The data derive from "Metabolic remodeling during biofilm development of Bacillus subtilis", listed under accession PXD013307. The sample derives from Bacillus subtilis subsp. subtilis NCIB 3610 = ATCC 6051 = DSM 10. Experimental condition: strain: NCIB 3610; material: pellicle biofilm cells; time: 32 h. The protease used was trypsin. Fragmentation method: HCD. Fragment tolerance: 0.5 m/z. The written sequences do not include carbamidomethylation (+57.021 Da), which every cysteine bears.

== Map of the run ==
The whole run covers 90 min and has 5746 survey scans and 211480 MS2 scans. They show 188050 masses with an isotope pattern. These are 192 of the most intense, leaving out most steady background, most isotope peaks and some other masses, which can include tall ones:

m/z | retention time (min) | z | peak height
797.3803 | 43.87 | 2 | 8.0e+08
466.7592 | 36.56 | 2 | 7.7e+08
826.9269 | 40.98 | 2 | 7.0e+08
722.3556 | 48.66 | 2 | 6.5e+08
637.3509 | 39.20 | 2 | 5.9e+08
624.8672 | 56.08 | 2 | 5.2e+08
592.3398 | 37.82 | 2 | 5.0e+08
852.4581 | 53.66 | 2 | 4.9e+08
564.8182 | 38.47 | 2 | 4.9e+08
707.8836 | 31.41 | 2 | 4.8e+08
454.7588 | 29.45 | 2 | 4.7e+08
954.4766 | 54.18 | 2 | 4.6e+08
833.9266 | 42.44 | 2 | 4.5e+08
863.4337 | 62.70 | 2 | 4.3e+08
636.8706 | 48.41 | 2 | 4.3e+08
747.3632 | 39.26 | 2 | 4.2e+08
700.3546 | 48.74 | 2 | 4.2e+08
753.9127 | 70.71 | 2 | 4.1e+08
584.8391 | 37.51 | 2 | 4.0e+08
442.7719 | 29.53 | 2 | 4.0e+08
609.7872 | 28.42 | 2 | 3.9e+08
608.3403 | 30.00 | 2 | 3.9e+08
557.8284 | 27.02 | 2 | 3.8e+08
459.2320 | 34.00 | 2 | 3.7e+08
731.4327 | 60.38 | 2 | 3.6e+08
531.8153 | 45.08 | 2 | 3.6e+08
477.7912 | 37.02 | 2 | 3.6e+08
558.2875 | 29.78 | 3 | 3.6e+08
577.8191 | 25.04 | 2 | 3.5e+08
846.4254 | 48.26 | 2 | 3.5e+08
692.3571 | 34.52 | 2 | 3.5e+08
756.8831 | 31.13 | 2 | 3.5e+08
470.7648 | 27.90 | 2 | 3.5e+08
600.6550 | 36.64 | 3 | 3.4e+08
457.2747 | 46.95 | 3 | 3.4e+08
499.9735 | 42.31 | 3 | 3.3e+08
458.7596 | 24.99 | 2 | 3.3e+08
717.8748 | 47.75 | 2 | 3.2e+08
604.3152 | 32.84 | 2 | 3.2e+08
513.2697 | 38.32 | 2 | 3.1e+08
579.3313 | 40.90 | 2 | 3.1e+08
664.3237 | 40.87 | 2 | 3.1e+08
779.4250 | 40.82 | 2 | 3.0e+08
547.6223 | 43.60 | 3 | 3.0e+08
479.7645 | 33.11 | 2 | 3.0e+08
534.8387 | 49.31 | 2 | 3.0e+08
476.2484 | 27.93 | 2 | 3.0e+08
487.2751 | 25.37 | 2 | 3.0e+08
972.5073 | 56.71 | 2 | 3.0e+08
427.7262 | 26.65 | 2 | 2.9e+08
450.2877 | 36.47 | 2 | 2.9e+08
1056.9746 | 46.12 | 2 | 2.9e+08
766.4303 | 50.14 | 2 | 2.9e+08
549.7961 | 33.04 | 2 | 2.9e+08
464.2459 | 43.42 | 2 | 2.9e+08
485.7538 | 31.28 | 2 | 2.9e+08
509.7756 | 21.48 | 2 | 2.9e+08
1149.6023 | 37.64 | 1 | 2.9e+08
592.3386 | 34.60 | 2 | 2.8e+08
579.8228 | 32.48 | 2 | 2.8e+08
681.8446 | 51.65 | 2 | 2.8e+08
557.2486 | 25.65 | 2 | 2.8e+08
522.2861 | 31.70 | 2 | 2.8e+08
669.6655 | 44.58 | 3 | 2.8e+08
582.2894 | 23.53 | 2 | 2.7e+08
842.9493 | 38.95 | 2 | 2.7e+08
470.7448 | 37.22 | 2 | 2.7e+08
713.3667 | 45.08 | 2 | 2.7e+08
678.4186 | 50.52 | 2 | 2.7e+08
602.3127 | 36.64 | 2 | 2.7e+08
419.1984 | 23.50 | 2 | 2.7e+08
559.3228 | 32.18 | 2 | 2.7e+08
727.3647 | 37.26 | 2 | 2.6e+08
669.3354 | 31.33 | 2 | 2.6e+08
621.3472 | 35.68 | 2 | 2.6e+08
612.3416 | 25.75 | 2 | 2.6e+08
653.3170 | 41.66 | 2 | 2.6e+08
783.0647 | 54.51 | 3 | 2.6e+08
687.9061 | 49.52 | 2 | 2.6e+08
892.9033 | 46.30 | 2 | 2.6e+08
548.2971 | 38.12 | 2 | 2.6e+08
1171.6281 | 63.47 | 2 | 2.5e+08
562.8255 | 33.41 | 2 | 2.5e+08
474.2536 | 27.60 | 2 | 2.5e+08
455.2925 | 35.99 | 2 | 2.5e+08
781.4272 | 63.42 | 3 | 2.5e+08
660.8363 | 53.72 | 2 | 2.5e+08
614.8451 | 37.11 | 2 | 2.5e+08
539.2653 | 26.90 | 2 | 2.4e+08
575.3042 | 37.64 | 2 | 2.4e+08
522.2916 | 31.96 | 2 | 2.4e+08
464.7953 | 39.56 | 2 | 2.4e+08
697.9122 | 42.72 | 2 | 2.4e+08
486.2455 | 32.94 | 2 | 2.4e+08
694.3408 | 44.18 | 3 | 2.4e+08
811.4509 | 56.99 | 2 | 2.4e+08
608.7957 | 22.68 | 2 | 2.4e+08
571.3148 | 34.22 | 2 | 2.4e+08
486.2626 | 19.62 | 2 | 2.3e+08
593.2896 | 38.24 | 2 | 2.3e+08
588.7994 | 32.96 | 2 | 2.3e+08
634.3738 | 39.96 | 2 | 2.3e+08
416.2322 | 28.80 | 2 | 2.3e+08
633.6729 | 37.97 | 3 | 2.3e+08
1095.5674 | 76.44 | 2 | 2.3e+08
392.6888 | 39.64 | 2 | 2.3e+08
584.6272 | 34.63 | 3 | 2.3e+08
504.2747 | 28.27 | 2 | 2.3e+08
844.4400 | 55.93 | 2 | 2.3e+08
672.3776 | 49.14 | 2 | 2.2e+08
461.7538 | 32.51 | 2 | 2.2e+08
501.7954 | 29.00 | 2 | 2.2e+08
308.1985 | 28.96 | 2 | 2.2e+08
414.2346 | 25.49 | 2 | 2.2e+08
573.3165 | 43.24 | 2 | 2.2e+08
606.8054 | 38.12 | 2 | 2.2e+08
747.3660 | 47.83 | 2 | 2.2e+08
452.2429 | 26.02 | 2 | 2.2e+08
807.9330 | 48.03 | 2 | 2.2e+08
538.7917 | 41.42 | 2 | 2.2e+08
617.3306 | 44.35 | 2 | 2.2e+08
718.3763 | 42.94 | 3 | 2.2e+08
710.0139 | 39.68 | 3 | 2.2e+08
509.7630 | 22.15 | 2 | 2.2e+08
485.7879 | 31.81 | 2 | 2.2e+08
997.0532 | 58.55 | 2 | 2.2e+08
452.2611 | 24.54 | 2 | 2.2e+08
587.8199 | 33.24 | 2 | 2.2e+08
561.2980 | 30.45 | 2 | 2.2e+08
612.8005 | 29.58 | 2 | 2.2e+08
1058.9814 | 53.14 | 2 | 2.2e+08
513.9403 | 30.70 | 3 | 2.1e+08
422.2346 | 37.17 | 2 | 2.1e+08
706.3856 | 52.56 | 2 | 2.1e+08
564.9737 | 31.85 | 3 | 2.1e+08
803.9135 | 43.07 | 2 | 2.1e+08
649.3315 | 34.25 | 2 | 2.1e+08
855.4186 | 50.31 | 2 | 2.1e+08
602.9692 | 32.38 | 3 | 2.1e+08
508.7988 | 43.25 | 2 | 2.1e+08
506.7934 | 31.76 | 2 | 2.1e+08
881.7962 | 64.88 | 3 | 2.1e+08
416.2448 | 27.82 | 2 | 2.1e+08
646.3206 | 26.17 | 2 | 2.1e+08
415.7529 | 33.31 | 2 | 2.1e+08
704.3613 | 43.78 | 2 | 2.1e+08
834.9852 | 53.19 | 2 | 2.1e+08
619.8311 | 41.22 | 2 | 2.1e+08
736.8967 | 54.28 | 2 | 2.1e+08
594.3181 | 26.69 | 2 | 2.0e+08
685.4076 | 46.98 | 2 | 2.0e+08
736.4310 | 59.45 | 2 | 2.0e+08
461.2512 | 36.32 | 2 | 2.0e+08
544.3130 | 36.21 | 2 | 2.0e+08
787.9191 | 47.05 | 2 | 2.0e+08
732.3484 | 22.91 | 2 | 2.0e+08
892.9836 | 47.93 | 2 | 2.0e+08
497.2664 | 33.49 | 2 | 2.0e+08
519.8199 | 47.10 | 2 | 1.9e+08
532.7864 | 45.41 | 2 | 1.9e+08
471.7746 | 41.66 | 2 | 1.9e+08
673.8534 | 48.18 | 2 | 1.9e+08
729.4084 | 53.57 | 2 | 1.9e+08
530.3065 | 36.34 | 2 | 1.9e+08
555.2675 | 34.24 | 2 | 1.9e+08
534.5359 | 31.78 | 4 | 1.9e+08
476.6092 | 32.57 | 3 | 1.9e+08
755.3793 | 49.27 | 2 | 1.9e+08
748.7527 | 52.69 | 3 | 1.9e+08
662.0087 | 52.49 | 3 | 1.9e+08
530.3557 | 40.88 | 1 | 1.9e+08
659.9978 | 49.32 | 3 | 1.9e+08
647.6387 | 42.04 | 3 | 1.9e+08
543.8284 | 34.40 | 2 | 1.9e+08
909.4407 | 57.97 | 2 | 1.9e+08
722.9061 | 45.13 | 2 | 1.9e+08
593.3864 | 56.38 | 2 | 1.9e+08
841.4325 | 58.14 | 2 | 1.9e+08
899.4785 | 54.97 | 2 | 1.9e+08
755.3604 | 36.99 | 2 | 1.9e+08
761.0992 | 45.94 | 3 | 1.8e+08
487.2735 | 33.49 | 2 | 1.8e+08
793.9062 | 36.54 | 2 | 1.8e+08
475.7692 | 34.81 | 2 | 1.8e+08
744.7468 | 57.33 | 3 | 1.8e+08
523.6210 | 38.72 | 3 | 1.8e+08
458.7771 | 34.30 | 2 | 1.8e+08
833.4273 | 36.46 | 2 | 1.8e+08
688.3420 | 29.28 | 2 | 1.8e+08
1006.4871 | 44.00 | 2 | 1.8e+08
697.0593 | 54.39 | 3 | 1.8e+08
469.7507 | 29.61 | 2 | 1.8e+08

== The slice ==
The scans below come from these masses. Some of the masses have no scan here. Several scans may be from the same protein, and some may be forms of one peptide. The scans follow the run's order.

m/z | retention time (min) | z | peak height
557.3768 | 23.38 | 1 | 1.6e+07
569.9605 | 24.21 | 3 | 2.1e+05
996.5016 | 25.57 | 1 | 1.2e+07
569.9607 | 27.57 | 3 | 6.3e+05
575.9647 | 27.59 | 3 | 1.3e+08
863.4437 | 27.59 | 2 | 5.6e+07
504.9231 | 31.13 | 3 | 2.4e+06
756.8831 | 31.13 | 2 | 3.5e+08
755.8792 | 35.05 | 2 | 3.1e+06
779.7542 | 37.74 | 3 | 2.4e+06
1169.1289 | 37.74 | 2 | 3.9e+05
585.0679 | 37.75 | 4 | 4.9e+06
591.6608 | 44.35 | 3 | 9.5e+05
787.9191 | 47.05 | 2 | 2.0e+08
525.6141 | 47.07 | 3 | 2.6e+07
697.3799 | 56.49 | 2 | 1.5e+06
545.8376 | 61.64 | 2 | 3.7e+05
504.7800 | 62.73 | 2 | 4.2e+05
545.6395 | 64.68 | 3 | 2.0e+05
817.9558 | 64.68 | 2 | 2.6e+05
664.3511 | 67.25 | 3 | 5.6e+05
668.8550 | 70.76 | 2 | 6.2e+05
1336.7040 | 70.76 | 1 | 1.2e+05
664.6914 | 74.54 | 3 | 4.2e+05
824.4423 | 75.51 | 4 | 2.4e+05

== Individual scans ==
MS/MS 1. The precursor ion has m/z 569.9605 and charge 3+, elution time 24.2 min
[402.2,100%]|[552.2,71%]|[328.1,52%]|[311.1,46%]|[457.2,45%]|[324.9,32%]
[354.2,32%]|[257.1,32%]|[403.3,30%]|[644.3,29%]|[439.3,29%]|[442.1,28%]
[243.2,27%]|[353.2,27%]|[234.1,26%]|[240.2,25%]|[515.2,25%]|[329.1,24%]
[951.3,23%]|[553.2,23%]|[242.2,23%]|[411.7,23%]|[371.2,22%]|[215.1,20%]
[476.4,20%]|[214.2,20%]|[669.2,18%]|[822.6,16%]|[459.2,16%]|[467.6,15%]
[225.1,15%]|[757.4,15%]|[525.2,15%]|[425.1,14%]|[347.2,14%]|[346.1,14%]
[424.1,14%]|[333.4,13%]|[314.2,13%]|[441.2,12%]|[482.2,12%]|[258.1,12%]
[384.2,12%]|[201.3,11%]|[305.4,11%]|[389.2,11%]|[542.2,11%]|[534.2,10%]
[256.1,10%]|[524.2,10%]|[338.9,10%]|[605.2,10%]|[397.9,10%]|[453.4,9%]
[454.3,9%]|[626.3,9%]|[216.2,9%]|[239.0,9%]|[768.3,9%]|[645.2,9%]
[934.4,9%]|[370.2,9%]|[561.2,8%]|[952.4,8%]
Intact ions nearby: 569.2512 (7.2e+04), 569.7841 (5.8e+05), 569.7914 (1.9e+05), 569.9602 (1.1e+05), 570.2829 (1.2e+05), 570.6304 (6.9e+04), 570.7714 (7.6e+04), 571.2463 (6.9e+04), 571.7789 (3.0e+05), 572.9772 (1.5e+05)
Peak identities: y2 234.1, y4 402.2, y5 515.2, y6 644.3, y7 757.4, b2 214.2, b3 328.1, b4 425.1, b7++ 347.2, b8++ 411.7, b9 951.3, b9++ 476.4, y6-H2O 626.3, b3-NH3 311.1, y4 isotope 403.3, y6 isotope 645.2, b9 isotope 952.4
First choice: GRNPQT[Dehydrated]GEEIEIPASK (0.70); alternatively GRNPQTGE[Dehydrated]EIEIPASK (0.15)

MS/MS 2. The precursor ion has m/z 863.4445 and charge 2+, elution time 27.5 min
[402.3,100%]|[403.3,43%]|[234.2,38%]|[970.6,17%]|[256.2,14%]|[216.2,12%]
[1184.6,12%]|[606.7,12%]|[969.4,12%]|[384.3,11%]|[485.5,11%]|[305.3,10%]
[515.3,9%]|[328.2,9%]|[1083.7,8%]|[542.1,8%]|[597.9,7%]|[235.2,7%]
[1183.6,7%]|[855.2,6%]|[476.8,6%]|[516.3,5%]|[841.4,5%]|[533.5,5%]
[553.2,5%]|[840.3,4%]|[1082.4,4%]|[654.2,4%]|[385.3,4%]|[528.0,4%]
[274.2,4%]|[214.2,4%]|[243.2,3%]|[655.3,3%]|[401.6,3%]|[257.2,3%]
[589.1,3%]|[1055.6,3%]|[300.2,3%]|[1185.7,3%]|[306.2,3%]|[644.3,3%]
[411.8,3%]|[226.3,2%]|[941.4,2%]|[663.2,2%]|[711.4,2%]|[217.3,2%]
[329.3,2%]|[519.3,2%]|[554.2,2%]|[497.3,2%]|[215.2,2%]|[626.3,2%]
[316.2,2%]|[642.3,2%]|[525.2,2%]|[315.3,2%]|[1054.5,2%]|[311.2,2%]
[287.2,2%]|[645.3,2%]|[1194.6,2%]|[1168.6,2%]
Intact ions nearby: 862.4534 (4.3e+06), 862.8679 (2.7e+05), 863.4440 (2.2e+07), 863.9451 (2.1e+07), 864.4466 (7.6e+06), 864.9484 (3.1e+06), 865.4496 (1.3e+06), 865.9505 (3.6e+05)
Peak identities: y2 234.2, y3 305.3, y4 402.3, y5 515.3, y6 644.3, b2 214.2, b3 328.2, b5 553.2, b6 654.2, b7 711.4, b8 840.3, b9 969.4, b9++ 485.5, b10 1082.4, b11++ 606.7, y2-H2O 216.2, y4-H2O 384.3, y5-H2O 497.3, y10-NH3 1055.6, b3-NH3 311.2, a3 300.2, a9 941.4, a11 1183.6, b5 isotope 554.2
First choice: GRNPQTGEEIEIPASK (0.99)

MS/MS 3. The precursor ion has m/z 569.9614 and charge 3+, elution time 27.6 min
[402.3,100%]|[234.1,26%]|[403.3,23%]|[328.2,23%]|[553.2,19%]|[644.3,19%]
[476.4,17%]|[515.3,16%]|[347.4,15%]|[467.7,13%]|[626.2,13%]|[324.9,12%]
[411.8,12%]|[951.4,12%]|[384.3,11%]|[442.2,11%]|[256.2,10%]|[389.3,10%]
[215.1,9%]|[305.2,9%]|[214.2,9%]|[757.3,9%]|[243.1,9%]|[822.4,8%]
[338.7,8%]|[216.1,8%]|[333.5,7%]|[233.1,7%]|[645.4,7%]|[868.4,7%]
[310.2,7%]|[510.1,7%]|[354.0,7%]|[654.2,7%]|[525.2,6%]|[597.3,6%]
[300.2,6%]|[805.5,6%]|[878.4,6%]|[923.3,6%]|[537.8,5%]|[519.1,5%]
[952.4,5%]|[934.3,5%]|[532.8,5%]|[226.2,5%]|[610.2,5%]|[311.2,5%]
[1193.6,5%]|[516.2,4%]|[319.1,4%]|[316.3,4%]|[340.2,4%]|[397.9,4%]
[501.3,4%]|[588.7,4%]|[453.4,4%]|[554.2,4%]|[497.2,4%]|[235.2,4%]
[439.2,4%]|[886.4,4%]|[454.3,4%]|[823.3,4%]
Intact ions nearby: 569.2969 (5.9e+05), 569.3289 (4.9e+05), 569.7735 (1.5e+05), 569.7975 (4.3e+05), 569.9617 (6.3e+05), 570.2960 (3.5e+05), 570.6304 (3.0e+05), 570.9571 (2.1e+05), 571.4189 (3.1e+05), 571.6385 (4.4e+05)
Relative to scan 2, the neutral mass is about 18.01 Da lighter. The peaks in common include that scan's b2, b3, b5, y2, y3, y4, y5 and y6. Moved by the same mass, divided by the ion's charge: scan 2's b8 to 822.4, b9 to 951.4, b9++ to 476.4, b11++ to 597.3.
Peak identities: y2 234.1, y3 305.2, y4 402.3, y5 515.3, y6 644.3, y7 757.3, y8 886.4, b2 214.2, b3 328.2, b5 553.2, b7++ 347.4, b8 822.4, b8++ 411.8, b9 951.4, b9++ 476.4, b10++ 532.8, b11 1193.6, b11++ 597.3, y4-H2O 384.3, a3 300.2, b9-NH3++ or b9-H2O++ 467.7, y4 isotope 403.3, y5 isotope 516.2, b5 isotope 554.2, y6 isotope 645.4, b8 isotope 823.3, b9 isotope 952.4
First choice: GRNPQT[Dehydrated]GEEIEIPASK (0.60); alternatively GRNPQTGE[Dehydrated]EIEIPASK (0.25)

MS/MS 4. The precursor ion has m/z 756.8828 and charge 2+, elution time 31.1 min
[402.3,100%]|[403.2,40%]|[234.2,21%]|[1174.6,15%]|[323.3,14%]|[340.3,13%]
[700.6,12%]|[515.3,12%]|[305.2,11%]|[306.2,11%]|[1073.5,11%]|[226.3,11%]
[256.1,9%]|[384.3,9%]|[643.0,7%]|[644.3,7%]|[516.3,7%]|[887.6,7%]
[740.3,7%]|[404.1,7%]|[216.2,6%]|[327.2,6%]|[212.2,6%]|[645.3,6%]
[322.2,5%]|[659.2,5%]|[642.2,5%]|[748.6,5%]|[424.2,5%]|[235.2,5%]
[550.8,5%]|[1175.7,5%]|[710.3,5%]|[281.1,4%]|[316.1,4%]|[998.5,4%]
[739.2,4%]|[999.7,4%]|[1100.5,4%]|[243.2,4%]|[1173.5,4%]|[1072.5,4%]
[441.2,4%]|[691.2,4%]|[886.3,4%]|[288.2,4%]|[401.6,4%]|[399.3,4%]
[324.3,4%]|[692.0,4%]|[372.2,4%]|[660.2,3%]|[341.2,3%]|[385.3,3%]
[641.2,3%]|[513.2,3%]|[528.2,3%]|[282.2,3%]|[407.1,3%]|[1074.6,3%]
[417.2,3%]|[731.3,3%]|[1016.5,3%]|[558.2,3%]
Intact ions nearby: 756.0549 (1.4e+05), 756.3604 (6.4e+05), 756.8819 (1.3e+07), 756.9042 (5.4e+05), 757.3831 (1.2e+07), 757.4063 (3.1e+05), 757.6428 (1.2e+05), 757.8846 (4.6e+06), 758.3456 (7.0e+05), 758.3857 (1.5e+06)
Relative to scan 2, the neutral mass is about 213.12 Da lighter. Shared peaks include that scan's y2, y3, y4, y5 and y6. Moved by the same mass: that scan's b5 to 340.3 (b3 here), b6 to 441.2 (b4 here).
Peak identities: y2 234.2, y3 305.2, y4 402.3, y5 515.3, y6 644.3, y10 1072.5, y11 1173.5, b2 212.2, b3 340.3, b4 441.2, y2-H2O 216.2, y3-NH3 288.2, y4-H2O 384.3, b3-H2O 322.2, b3-NH3 323.3, b4-NH3 424.2
First choice: NPQTGEEIEIPASK (0.99)

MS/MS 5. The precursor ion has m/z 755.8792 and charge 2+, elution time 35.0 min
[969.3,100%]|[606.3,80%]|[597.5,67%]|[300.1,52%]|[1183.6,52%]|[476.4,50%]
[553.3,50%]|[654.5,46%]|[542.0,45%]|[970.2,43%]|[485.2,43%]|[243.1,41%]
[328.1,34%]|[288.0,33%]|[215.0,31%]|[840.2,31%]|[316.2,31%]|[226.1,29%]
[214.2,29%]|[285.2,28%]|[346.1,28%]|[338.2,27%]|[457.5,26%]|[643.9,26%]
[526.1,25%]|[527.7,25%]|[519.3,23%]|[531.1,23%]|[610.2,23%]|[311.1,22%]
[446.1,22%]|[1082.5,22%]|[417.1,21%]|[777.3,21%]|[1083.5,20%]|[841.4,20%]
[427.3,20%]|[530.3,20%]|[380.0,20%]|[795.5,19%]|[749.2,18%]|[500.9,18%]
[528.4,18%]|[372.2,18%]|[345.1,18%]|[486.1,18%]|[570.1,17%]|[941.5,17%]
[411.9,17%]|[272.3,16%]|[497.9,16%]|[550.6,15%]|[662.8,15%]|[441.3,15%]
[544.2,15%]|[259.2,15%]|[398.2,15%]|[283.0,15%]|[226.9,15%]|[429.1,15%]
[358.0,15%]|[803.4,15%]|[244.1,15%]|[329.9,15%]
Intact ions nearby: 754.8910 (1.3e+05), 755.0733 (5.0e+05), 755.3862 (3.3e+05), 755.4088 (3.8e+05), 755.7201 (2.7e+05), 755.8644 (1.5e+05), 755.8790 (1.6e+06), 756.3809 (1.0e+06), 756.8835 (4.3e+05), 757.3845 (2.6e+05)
Relative to scan 2, this peptide measures about 215.13 Da lighter. The peaks in common include that scan's b3, b5, b6, b8, b9, b9++, b10 and b11++. Shifted by that mass: scan 2's y6 to 429.1 (y4 here).
Peak identities: y4 429.1, y11 1183.6, b2 214.2, b3 328.1, b5 553.3, b6 654.5, b8 840.2, b9 969.3, b9++ 485.2, b10 1082.5, b11++ 606.3, b3-NH3 311.1, y3 or a3 300.1, y5 or b10++ 542.0, b8 isotope 841.4, b9 isotope 970.2
First choice: GRNPQTGEEIEIPA (0.99)

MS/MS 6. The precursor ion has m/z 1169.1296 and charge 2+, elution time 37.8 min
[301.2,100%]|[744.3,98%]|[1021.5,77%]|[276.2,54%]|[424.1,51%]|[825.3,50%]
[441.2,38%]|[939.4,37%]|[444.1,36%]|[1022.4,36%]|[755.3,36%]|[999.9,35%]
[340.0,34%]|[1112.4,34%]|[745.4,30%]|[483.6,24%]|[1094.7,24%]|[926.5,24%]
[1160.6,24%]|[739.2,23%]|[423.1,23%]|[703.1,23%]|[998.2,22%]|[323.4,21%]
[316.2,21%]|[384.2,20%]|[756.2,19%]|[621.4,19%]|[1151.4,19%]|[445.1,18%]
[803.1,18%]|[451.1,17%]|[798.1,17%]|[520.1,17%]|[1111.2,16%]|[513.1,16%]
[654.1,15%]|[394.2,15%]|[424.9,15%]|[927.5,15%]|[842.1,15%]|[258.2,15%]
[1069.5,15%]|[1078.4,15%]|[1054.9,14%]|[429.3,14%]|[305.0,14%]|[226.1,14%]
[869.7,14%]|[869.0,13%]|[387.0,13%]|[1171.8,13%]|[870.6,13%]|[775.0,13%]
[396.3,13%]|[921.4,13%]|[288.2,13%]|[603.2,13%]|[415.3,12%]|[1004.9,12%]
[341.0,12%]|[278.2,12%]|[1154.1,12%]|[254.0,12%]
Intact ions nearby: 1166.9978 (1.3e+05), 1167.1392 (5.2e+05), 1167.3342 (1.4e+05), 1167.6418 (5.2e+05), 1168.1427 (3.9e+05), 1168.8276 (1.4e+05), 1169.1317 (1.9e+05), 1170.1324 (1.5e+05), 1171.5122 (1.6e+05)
Peak identities: y3 301.2, y4 429.3, y7 744.3, y19++ 999.9, y21++ 1112.4, b3 340.0, b4 441.2, b9 998.2, b10 1111.2, y8-H2O 825.3, b4-H2O 423.1, b4-NH3 424.1, b7-NH3 739.2, b4-NH3 isotope 424.9, y7 isotope 745.4
First choice: NPQTGEEIEIPASKVPAFKPGK (0.90)

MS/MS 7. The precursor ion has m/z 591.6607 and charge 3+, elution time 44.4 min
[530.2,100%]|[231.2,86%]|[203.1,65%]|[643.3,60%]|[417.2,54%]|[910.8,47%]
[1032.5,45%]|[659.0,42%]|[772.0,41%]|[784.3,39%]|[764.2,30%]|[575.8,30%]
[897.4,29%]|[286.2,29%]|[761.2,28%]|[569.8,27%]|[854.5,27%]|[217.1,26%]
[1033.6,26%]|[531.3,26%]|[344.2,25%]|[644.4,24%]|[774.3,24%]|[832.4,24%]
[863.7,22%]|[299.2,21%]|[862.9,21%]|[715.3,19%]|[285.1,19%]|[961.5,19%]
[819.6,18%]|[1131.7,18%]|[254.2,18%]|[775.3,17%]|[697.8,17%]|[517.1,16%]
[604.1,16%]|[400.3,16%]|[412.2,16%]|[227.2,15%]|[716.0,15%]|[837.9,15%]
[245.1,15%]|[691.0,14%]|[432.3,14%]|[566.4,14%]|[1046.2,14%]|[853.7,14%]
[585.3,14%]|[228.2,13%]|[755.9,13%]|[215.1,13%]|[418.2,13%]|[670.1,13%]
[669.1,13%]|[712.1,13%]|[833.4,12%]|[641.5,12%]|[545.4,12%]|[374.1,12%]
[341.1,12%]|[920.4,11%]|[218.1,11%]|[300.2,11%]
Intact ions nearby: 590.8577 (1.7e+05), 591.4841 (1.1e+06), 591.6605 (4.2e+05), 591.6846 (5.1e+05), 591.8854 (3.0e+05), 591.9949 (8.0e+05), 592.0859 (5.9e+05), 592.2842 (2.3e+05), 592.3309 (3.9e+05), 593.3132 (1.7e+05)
Peak identities: -
First choice: no confident match

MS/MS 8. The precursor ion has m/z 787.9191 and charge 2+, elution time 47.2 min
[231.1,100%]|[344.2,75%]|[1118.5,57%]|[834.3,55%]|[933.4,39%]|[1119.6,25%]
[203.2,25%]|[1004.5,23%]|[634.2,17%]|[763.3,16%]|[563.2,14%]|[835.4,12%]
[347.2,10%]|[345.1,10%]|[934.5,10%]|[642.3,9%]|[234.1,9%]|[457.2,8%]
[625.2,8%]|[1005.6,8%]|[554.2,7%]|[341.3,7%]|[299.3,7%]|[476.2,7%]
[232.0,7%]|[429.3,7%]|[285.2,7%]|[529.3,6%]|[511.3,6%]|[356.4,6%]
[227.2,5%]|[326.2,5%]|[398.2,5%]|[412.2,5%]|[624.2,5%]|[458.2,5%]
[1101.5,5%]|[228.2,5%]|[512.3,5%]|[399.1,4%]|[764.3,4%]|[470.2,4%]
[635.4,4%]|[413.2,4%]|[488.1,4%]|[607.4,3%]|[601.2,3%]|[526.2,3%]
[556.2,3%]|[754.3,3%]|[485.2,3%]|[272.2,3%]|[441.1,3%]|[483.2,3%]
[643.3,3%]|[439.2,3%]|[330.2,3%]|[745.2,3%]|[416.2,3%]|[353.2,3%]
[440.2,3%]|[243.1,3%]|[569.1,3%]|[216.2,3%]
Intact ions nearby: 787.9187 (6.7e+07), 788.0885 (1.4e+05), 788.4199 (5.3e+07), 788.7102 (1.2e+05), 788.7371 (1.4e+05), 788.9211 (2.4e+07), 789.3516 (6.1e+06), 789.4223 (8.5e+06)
Peak identities: y2 234.1, y3 347.2, y4 476.2, y5 563.2, y6 634.2, y7 763.3, y8 834.3, y9 933.4, y10 1004.5, y11 1118.5, b2 231.1, b3 344.2, b4 457.2, b6 642.3, y3-NH3 330.2, y7-H2O 745.2, y11-NH3 1101.5, b3-H2O 326.2, b4-H2O 439.2, b5-NH3 554.2, b6-H2O 624.2, b6-NH3 625.2, a2 203.2, a4 429.3, y6 isotope 635.4, b6 isotope 643.3, y7 isotope 764.3, y8 isotope 835.4, y9 isotope 934.5, y10 isotope 1005.6, y11 isotope 1119.6
First choice: TELINAVAEASELSK (0.99)

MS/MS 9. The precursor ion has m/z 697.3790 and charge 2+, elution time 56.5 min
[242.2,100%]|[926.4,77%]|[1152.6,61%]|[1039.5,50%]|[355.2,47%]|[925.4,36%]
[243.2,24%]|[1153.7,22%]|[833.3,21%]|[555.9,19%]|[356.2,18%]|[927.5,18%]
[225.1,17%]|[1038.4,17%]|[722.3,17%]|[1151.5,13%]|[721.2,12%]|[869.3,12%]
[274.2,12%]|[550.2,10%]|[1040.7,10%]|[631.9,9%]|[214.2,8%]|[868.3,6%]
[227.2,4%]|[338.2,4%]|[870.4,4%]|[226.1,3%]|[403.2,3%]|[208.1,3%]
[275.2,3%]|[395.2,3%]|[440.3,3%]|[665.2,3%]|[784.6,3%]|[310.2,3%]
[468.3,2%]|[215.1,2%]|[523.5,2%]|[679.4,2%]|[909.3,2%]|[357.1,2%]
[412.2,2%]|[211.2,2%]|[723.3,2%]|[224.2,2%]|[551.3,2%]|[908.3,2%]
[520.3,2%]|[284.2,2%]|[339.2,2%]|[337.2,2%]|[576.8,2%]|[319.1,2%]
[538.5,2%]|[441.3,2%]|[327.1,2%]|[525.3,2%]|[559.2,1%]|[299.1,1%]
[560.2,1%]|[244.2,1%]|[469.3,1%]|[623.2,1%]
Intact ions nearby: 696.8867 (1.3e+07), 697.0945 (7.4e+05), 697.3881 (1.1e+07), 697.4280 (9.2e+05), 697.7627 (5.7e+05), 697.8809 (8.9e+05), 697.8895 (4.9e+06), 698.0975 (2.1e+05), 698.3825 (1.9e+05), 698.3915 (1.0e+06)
Peak identities: y2 274.2, y3 403.2, y4 550.2, y5 665.2, y6 722.3, y7 869.3, y8 926.4, y9 1039.5, y10 1152.6, b2 242.2, b3 355.2, b4 468.3, b5 525.3, y8-NH3 909.3, y11-H2O++ 631.9, b2-H2O 224.2, b2-NH3 225.1, b3-NH3 338.2, a2 214.2, a4 440.3, y4 isotope 551.3, y6 isotope 723.3, y7 isotope 870.4, y8 isotope 927.5, y9 isotope 1040.7, y10 isotope 1153.7
First choice: IQLIGFGN[Deamidated]FEVR (0.98)

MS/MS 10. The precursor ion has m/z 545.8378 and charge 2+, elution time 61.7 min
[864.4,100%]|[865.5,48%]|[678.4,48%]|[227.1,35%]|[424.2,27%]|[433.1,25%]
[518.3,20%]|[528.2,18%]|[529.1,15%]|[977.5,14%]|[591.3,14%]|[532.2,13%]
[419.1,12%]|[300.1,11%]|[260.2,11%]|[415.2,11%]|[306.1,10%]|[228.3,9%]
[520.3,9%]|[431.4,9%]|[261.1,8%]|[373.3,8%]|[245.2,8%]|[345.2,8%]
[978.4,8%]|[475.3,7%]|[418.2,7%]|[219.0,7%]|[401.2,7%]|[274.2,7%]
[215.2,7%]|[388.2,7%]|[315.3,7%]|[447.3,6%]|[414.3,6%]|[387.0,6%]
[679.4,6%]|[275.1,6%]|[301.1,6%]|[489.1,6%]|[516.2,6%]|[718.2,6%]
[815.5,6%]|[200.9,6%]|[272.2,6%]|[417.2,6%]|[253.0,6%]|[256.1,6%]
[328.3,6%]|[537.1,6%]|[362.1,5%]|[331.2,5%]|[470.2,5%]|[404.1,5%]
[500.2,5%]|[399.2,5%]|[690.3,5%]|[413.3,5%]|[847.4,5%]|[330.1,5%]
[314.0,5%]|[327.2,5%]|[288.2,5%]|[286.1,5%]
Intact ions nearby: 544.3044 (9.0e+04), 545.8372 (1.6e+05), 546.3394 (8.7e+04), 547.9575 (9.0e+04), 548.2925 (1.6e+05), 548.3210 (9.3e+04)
Peak identities: y2 260.2, y3 373.3, y4 520.3, y5 591.3, y6 678.4, y7 864.4, y8 977.5, b2 227.1, b3 413.3, b4 500.2, y7-NH3 847.4, y6 isotope 679.4, y7 isotope 865.5, y8 isotope 978.4
First choice: LLWSAFLLK (0.99)

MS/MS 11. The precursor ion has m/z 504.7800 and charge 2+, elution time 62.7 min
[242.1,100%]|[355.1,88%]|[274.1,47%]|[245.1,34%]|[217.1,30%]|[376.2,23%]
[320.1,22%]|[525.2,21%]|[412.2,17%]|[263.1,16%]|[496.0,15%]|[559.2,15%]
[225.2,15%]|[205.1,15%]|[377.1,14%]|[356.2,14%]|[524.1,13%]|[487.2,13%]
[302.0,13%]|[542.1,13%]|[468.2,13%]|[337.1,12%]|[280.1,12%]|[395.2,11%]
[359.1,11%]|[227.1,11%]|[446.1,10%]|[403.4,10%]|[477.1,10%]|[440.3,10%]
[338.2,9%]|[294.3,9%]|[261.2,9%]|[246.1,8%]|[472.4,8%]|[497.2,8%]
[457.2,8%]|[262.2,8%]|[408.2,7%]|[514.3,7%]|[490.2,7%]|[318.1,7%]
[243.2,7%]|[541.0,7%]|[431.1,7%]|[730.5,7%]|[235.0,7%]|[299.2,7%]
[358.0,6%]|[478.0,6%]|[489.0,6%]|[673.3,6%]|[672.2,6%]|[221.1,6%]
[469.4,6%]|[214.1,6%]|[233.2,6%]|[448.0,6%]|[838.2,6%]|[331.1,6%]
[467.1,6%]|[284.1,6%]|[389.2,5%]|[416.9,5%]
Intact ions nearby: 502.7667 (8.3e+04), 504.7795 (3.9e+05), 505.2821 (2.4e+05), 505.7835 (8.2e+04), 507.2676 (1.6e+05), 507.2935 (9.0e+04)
Compared with scan 9, the neutral mass is about 385.20 Da lighter. Shared peaks include scan 9's b2, b3, b4 and b5. Moved by the same mass: scan 9's y5 to 280.1 (y2 here), y6 to 337.1 (y3 here).
Peak identities: y2 280.1, y3 337.1, b2 242.1, b3 355.1, b4 468.2, b5 525.2, y3-NH3 320.1, y4-NH3 467.1, a2 214.1, a4 440.3, b3 isotope 356.2
First choice: IQLIGFGNF (0.99)

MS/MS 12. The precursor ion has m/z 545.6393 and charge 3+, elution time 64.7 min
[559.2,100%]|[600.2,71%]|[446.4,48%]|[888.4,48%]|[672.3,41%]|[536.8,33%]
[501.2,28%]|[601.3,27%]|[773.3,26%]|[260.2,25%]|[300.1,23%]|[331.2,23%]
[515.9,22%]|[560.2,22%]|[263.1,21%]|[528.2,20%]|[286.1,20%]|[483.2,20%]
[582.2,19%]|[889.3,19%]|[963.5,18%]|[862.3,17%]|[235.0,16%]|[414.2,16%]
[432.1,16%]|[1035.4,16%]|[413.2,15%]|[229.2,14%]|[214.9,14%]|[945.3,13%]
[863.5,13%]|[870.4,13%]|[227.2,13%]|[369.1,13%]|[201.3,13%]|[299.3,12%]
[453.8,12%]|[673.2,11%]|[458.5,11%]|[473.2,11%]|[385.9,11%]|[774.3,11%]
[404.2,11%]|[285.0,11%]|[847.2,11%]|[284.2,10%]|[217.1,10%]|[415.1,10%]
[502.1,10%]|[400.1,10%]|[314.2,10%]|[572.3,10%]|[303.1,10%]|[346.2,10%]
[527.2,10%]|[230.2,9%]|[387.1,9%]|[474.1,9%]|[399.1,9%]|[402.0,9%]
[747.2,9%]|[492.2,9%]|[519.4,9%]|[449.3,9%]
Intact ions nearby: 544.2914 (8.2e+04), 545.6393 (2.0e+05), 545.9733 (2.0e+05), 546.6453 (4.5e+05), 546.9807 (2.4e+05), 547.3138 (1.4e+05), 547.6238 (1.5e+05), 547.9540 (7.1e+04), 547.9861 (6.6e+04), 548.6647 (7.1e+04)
Peak identities: y2 260.2, y3 331.2, y4 446.4, y5 559.2, y6 672.3, y7 773.3, y8 888.4, b4 414.2, b5 501.2, b6 600.2, b7 747.2, b8 862.3, b9 963.5, b5-H2O 483.2, a6 572.3, a5 or b9-H2O++ 473.2, b5 isotope 502.1, y5 isotope 560.2, b6 isotope 601.3, y6 isotope 673.2, y7 isotope 774.3, y8 isotope 889.3
First choice: KAVDSVFDTILDALK (0.99)

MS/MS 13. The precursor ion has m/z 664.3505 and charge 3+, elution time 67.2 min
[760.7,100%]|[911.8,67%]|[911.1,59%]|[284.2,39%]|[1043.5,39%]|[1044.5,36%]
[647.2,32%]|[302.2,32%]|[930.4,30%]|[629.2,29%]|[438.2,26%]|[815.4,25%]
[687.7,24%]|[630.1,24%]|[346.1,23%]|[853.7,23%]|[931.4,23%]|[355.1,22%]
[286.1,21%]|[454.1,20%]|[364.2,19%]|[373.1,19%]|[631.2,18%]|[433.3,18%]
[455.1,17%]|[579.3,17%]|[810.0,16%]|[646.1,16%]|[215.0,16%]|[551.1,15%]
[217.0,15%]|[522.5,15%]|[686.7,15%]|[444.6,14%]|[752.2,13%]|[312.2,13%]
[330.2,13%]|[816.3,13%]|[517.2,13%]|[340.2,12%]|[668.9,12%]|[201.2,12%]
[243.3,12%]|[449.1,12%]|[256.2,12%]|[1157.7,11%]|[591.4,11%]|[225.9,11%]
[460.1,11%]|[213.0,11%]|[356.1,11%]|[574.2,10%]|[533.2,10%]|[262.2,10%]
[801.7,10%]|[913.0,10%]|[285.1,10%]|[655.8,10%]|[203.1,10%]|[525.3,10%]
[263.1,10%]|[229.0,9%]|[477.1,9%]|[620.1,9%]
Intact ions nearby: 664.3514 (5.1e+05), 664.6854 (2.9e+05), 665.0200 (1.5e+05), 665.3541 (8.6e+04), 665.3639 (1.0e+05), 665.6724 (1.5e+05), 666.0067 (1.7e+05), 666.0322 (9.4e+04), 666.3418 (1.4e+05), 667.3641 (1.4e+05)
Peak identities: -
First choice: unknown

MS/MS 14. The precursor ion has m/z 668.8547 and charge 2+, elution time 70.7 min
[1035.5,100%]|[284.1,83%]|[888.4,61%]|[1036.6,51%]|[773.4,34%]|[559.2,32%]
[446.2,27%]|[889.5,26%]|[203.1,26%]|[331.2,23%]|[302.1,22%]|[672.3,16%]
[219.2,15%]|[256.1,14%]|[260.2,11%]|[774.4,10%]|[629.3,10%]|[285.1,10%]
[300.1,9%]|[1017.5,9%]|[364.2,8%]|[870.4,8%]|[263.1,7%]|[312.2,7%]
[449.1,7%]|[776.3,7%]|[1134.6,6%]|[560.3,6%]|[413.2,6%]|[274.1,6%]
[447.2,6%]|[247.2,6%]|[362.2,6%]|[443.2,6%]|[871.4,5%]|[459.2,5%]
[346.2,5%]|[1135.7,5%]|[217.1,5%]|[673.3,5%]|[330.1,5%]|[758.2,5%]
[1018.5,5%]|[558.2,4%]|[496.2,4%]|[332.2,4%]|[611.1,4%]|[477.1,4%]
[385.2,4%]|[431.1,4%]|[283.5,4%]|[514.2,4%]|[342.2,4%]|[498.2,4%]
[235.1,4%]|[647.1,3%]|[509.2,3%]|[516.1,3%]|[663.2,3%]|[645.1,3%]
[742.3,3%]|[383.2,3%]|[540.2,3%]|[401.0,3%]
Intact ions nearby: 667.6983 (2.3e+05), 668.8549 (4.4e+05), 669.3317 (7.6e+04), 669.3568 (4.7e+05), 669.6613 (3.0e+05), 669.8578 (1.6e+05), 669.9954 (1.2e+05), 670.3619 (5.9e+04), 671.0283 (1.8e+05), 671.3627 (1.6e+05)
Relative to scan 12, this peptide measures about 298.20 Da lighter. Shared peaks include that scan's y2, y3, y4, y5, y6, y7 and y8. Moved by the same mass: scan 12's b5 to 203.1 (b2 here), b6 to 302.1 (b3 here), b7 to 449.1 (b4 here).
Peak identities: y2 260.2, y3 331.2, y4 446.2, y5 559.2, y6 672.3, y7 773.4, y8 888.4, y9 1035.5, y10 1134.6, b2 203.1, b3 302.1, b4 449.1, y8-H2O 870.4, y9-H2O 1017.5, b3-H2O 284.1, b4-H2O 431.1, b6-H2O 647.1, a3 274.1, y4 isotope 447.2, y5 isotope 560.3, y6 isotope 673.3, y7 isotope 774.4, y8 isotope 889.5, y9 isotope 1036.6, y10 isotope 1135.7
First choice: DSVFDTILDALK (0.99)

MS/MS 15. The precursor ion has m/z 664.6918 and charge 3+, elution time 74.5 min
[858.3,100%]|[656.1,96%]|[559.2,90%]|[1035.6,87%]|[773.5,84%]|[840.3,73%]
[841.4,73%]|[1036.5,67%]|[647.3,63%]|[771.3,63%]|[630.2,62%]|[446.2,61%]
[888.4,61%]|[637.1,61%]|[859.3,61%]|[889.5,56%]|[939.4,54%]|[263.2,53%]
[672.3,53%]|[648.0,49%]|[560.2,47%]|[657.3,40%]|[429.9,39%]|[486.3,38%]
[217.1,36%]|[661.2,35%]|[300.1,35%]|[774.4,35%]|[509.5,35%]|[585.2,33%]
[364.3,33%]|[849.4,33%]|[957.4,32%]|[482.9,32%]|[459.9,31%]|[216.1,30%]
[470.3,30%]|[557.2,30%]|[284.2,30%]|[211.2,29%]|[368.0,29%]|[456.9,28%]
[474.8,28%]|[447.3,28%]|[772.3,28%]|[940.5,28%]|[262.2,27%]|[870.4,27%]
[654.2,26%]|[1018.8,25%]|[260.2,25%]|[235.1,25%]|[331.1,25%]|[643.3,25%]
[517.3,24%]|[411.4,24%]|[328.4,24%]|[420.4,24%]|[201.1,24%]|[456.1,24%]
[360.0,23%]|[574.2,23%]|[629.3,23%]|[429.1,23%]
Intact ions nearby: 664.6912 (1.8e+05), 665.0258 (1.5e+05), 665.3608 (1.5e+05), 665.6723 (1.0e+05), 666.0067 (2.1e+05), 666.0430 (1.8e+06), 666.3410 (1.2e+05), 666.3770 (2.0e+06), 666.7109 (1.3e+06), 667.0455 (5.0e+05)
Relative to scan 12, the neutral mass is about 357.16 Da heavier. Shared peaks include scan 12's y2, y3, y4, y5, y6, y7 and y8. Shifted by that mass: scan 12's b4 to 771.3 (b7 here), b5 to 858.3 (b8 here), b6 to 957.4 (b9 here).
Peak identities: y2 260.2, y3 331.1, y4 446.2, y5 559.2, y6 672.3, y7 773.5, y8 888.4, y9 1035.6, b4 486.3, b5 557.2, b6 656.1, b7 771.3, b8 858.3, b8++ 429.9, b9 957.4, b12++ 661.2, y4-NH3 429.1, y8-H2O 870.4, b6 isotope 657.3, b7 isotope 772.3, y7 isotope 774.4, b8 isotope 859.3, y9 isotope 1036.5
First choice: DATK[Butyryl]AVDSVFDTILDALK (0.80)

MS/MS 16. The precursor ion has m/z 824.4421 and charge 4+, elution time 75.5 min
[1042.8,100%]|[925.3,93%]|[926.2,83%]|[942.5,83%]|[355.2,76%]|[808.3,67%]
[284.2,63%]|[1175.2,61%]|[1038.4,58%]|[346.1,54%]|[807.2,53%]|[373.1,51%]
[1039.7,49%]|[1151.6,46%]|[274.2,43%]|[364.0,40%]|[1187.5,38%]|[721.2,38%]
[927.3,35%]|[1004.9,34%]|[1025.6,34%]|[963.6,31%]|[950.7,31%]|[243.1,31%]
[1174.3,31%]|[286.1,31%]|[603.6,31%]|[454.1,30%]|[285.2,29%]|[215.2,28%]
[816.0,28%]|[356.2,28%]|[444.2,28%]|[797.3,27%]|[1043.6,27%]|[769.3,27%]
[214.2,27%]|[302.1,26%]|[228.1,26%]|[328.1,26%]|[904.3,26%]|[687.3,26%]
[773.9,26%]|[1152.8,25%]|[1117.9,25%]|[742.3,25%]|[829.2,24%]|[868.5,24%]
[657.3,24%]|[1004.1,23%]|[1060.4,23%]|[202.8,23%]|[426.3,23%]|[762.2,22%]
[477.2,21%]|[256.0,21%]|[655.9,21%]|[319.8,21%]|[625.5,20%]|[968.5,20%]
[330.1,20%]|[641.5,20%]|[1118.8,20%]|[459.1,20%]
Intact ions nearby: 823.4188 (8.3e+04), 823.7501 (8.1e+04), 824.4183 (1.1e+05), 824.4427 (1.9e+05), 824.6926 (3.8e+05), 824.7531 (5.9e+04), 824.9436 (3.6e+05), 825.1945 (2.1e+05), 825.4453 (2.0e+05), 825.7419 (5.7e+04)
Peak identities: y2 274.2, y6 721.2, y7 868.5, y8 925.3, y9 1038.4, y10 1151.6, y16++ 904.3, y17++ 968.5, y19++ 1060.4, y20++ 1117.9, y21++ 1174.3, y27+++ 1004.1, b3 286.1, b4 373.1, y2-H2O 256.0, b5-H2O 454.1, a5 444.2, y10 isotope 1152.8
First choice: AVDSVFDTILDALKNGDKIQLIGFGNFEVR (0.90)

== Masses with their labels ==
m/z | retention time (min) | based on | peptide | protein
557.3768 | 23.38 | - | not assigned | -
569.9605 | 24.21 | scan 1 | GRNPQT[Dehydrated]GEEIEIPASK (site uncertain) | hbs
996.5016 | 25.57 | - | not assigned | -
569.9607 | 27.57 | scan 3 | GRNPQT[Dehydrated]GEEIEIPASK (site uncertain) | hbs
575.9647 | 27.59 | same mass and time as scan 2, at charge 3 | GRNPQTGEEIEIPASK | hbs
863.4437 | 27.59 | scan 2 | GRNPQTGEEIEIPASK | hbs
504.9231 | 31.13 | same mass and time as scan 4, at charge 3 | NPQTGEEIEIPASK | hbs
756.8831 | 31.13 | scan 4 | NPQTGEEIEIPASK | hbs
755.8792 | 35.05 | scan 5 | GRNPQTGEEIEIPA | hbs
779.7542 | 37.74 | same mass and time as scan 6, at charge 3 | NPQTGEEIEIPASKVPAFKPGK | hbs
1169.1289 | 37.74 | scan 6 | NPQTGEEIEIPASKVPAFKPGK | hbs
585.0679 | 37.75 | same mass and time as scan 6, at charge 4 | NPQTGEEIEIPASKVPAFKPGK | hbs
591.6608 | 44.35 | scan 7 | not assigned | -
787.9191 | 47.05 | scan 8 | TELINAVAEASELSK | hbs
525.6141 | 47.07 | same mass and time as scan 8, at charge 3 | TELINAVAEASELSK | hbs
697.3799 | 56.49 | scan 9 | IQLIGFGN[Deamidated]FEVR | hbs
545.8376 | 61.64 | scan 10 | LLWSAFLLK | yycO
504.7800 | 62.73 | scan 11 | IQLIGFGNF | hbs
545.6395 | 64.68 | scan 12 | KAVDSVFDTILDALK | hbs
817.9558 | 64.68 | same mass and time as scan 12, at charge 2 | KAVDSVFDTILDALK | hbs
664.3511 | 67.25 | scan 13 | not assigned | -
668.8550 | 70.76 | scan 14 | DSVFDTILDALK | hbs
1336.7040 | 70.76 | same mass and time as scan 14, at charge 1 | DSVFDTILDALK | hbs
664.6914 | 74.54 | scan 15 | DATK[Butyryl]AVDSVFDTILDALK (uncertain) | hbs, if the peptide is right
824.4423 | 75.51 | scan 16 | AVDSVFDTILDALKNGDKIQLIGFGNFEVR | hbs

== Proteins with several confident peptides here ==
- Scans 1, 2, 3, 4, 5, 6, 8, 9, 11, 12, 14 and 16: 10 peptides of DNA-binding protein HU 1 (hbs, P08821). These scans cover residues 4-18, 23-53 and 60-83 of its 92 residues. Scan 15 may belong here too.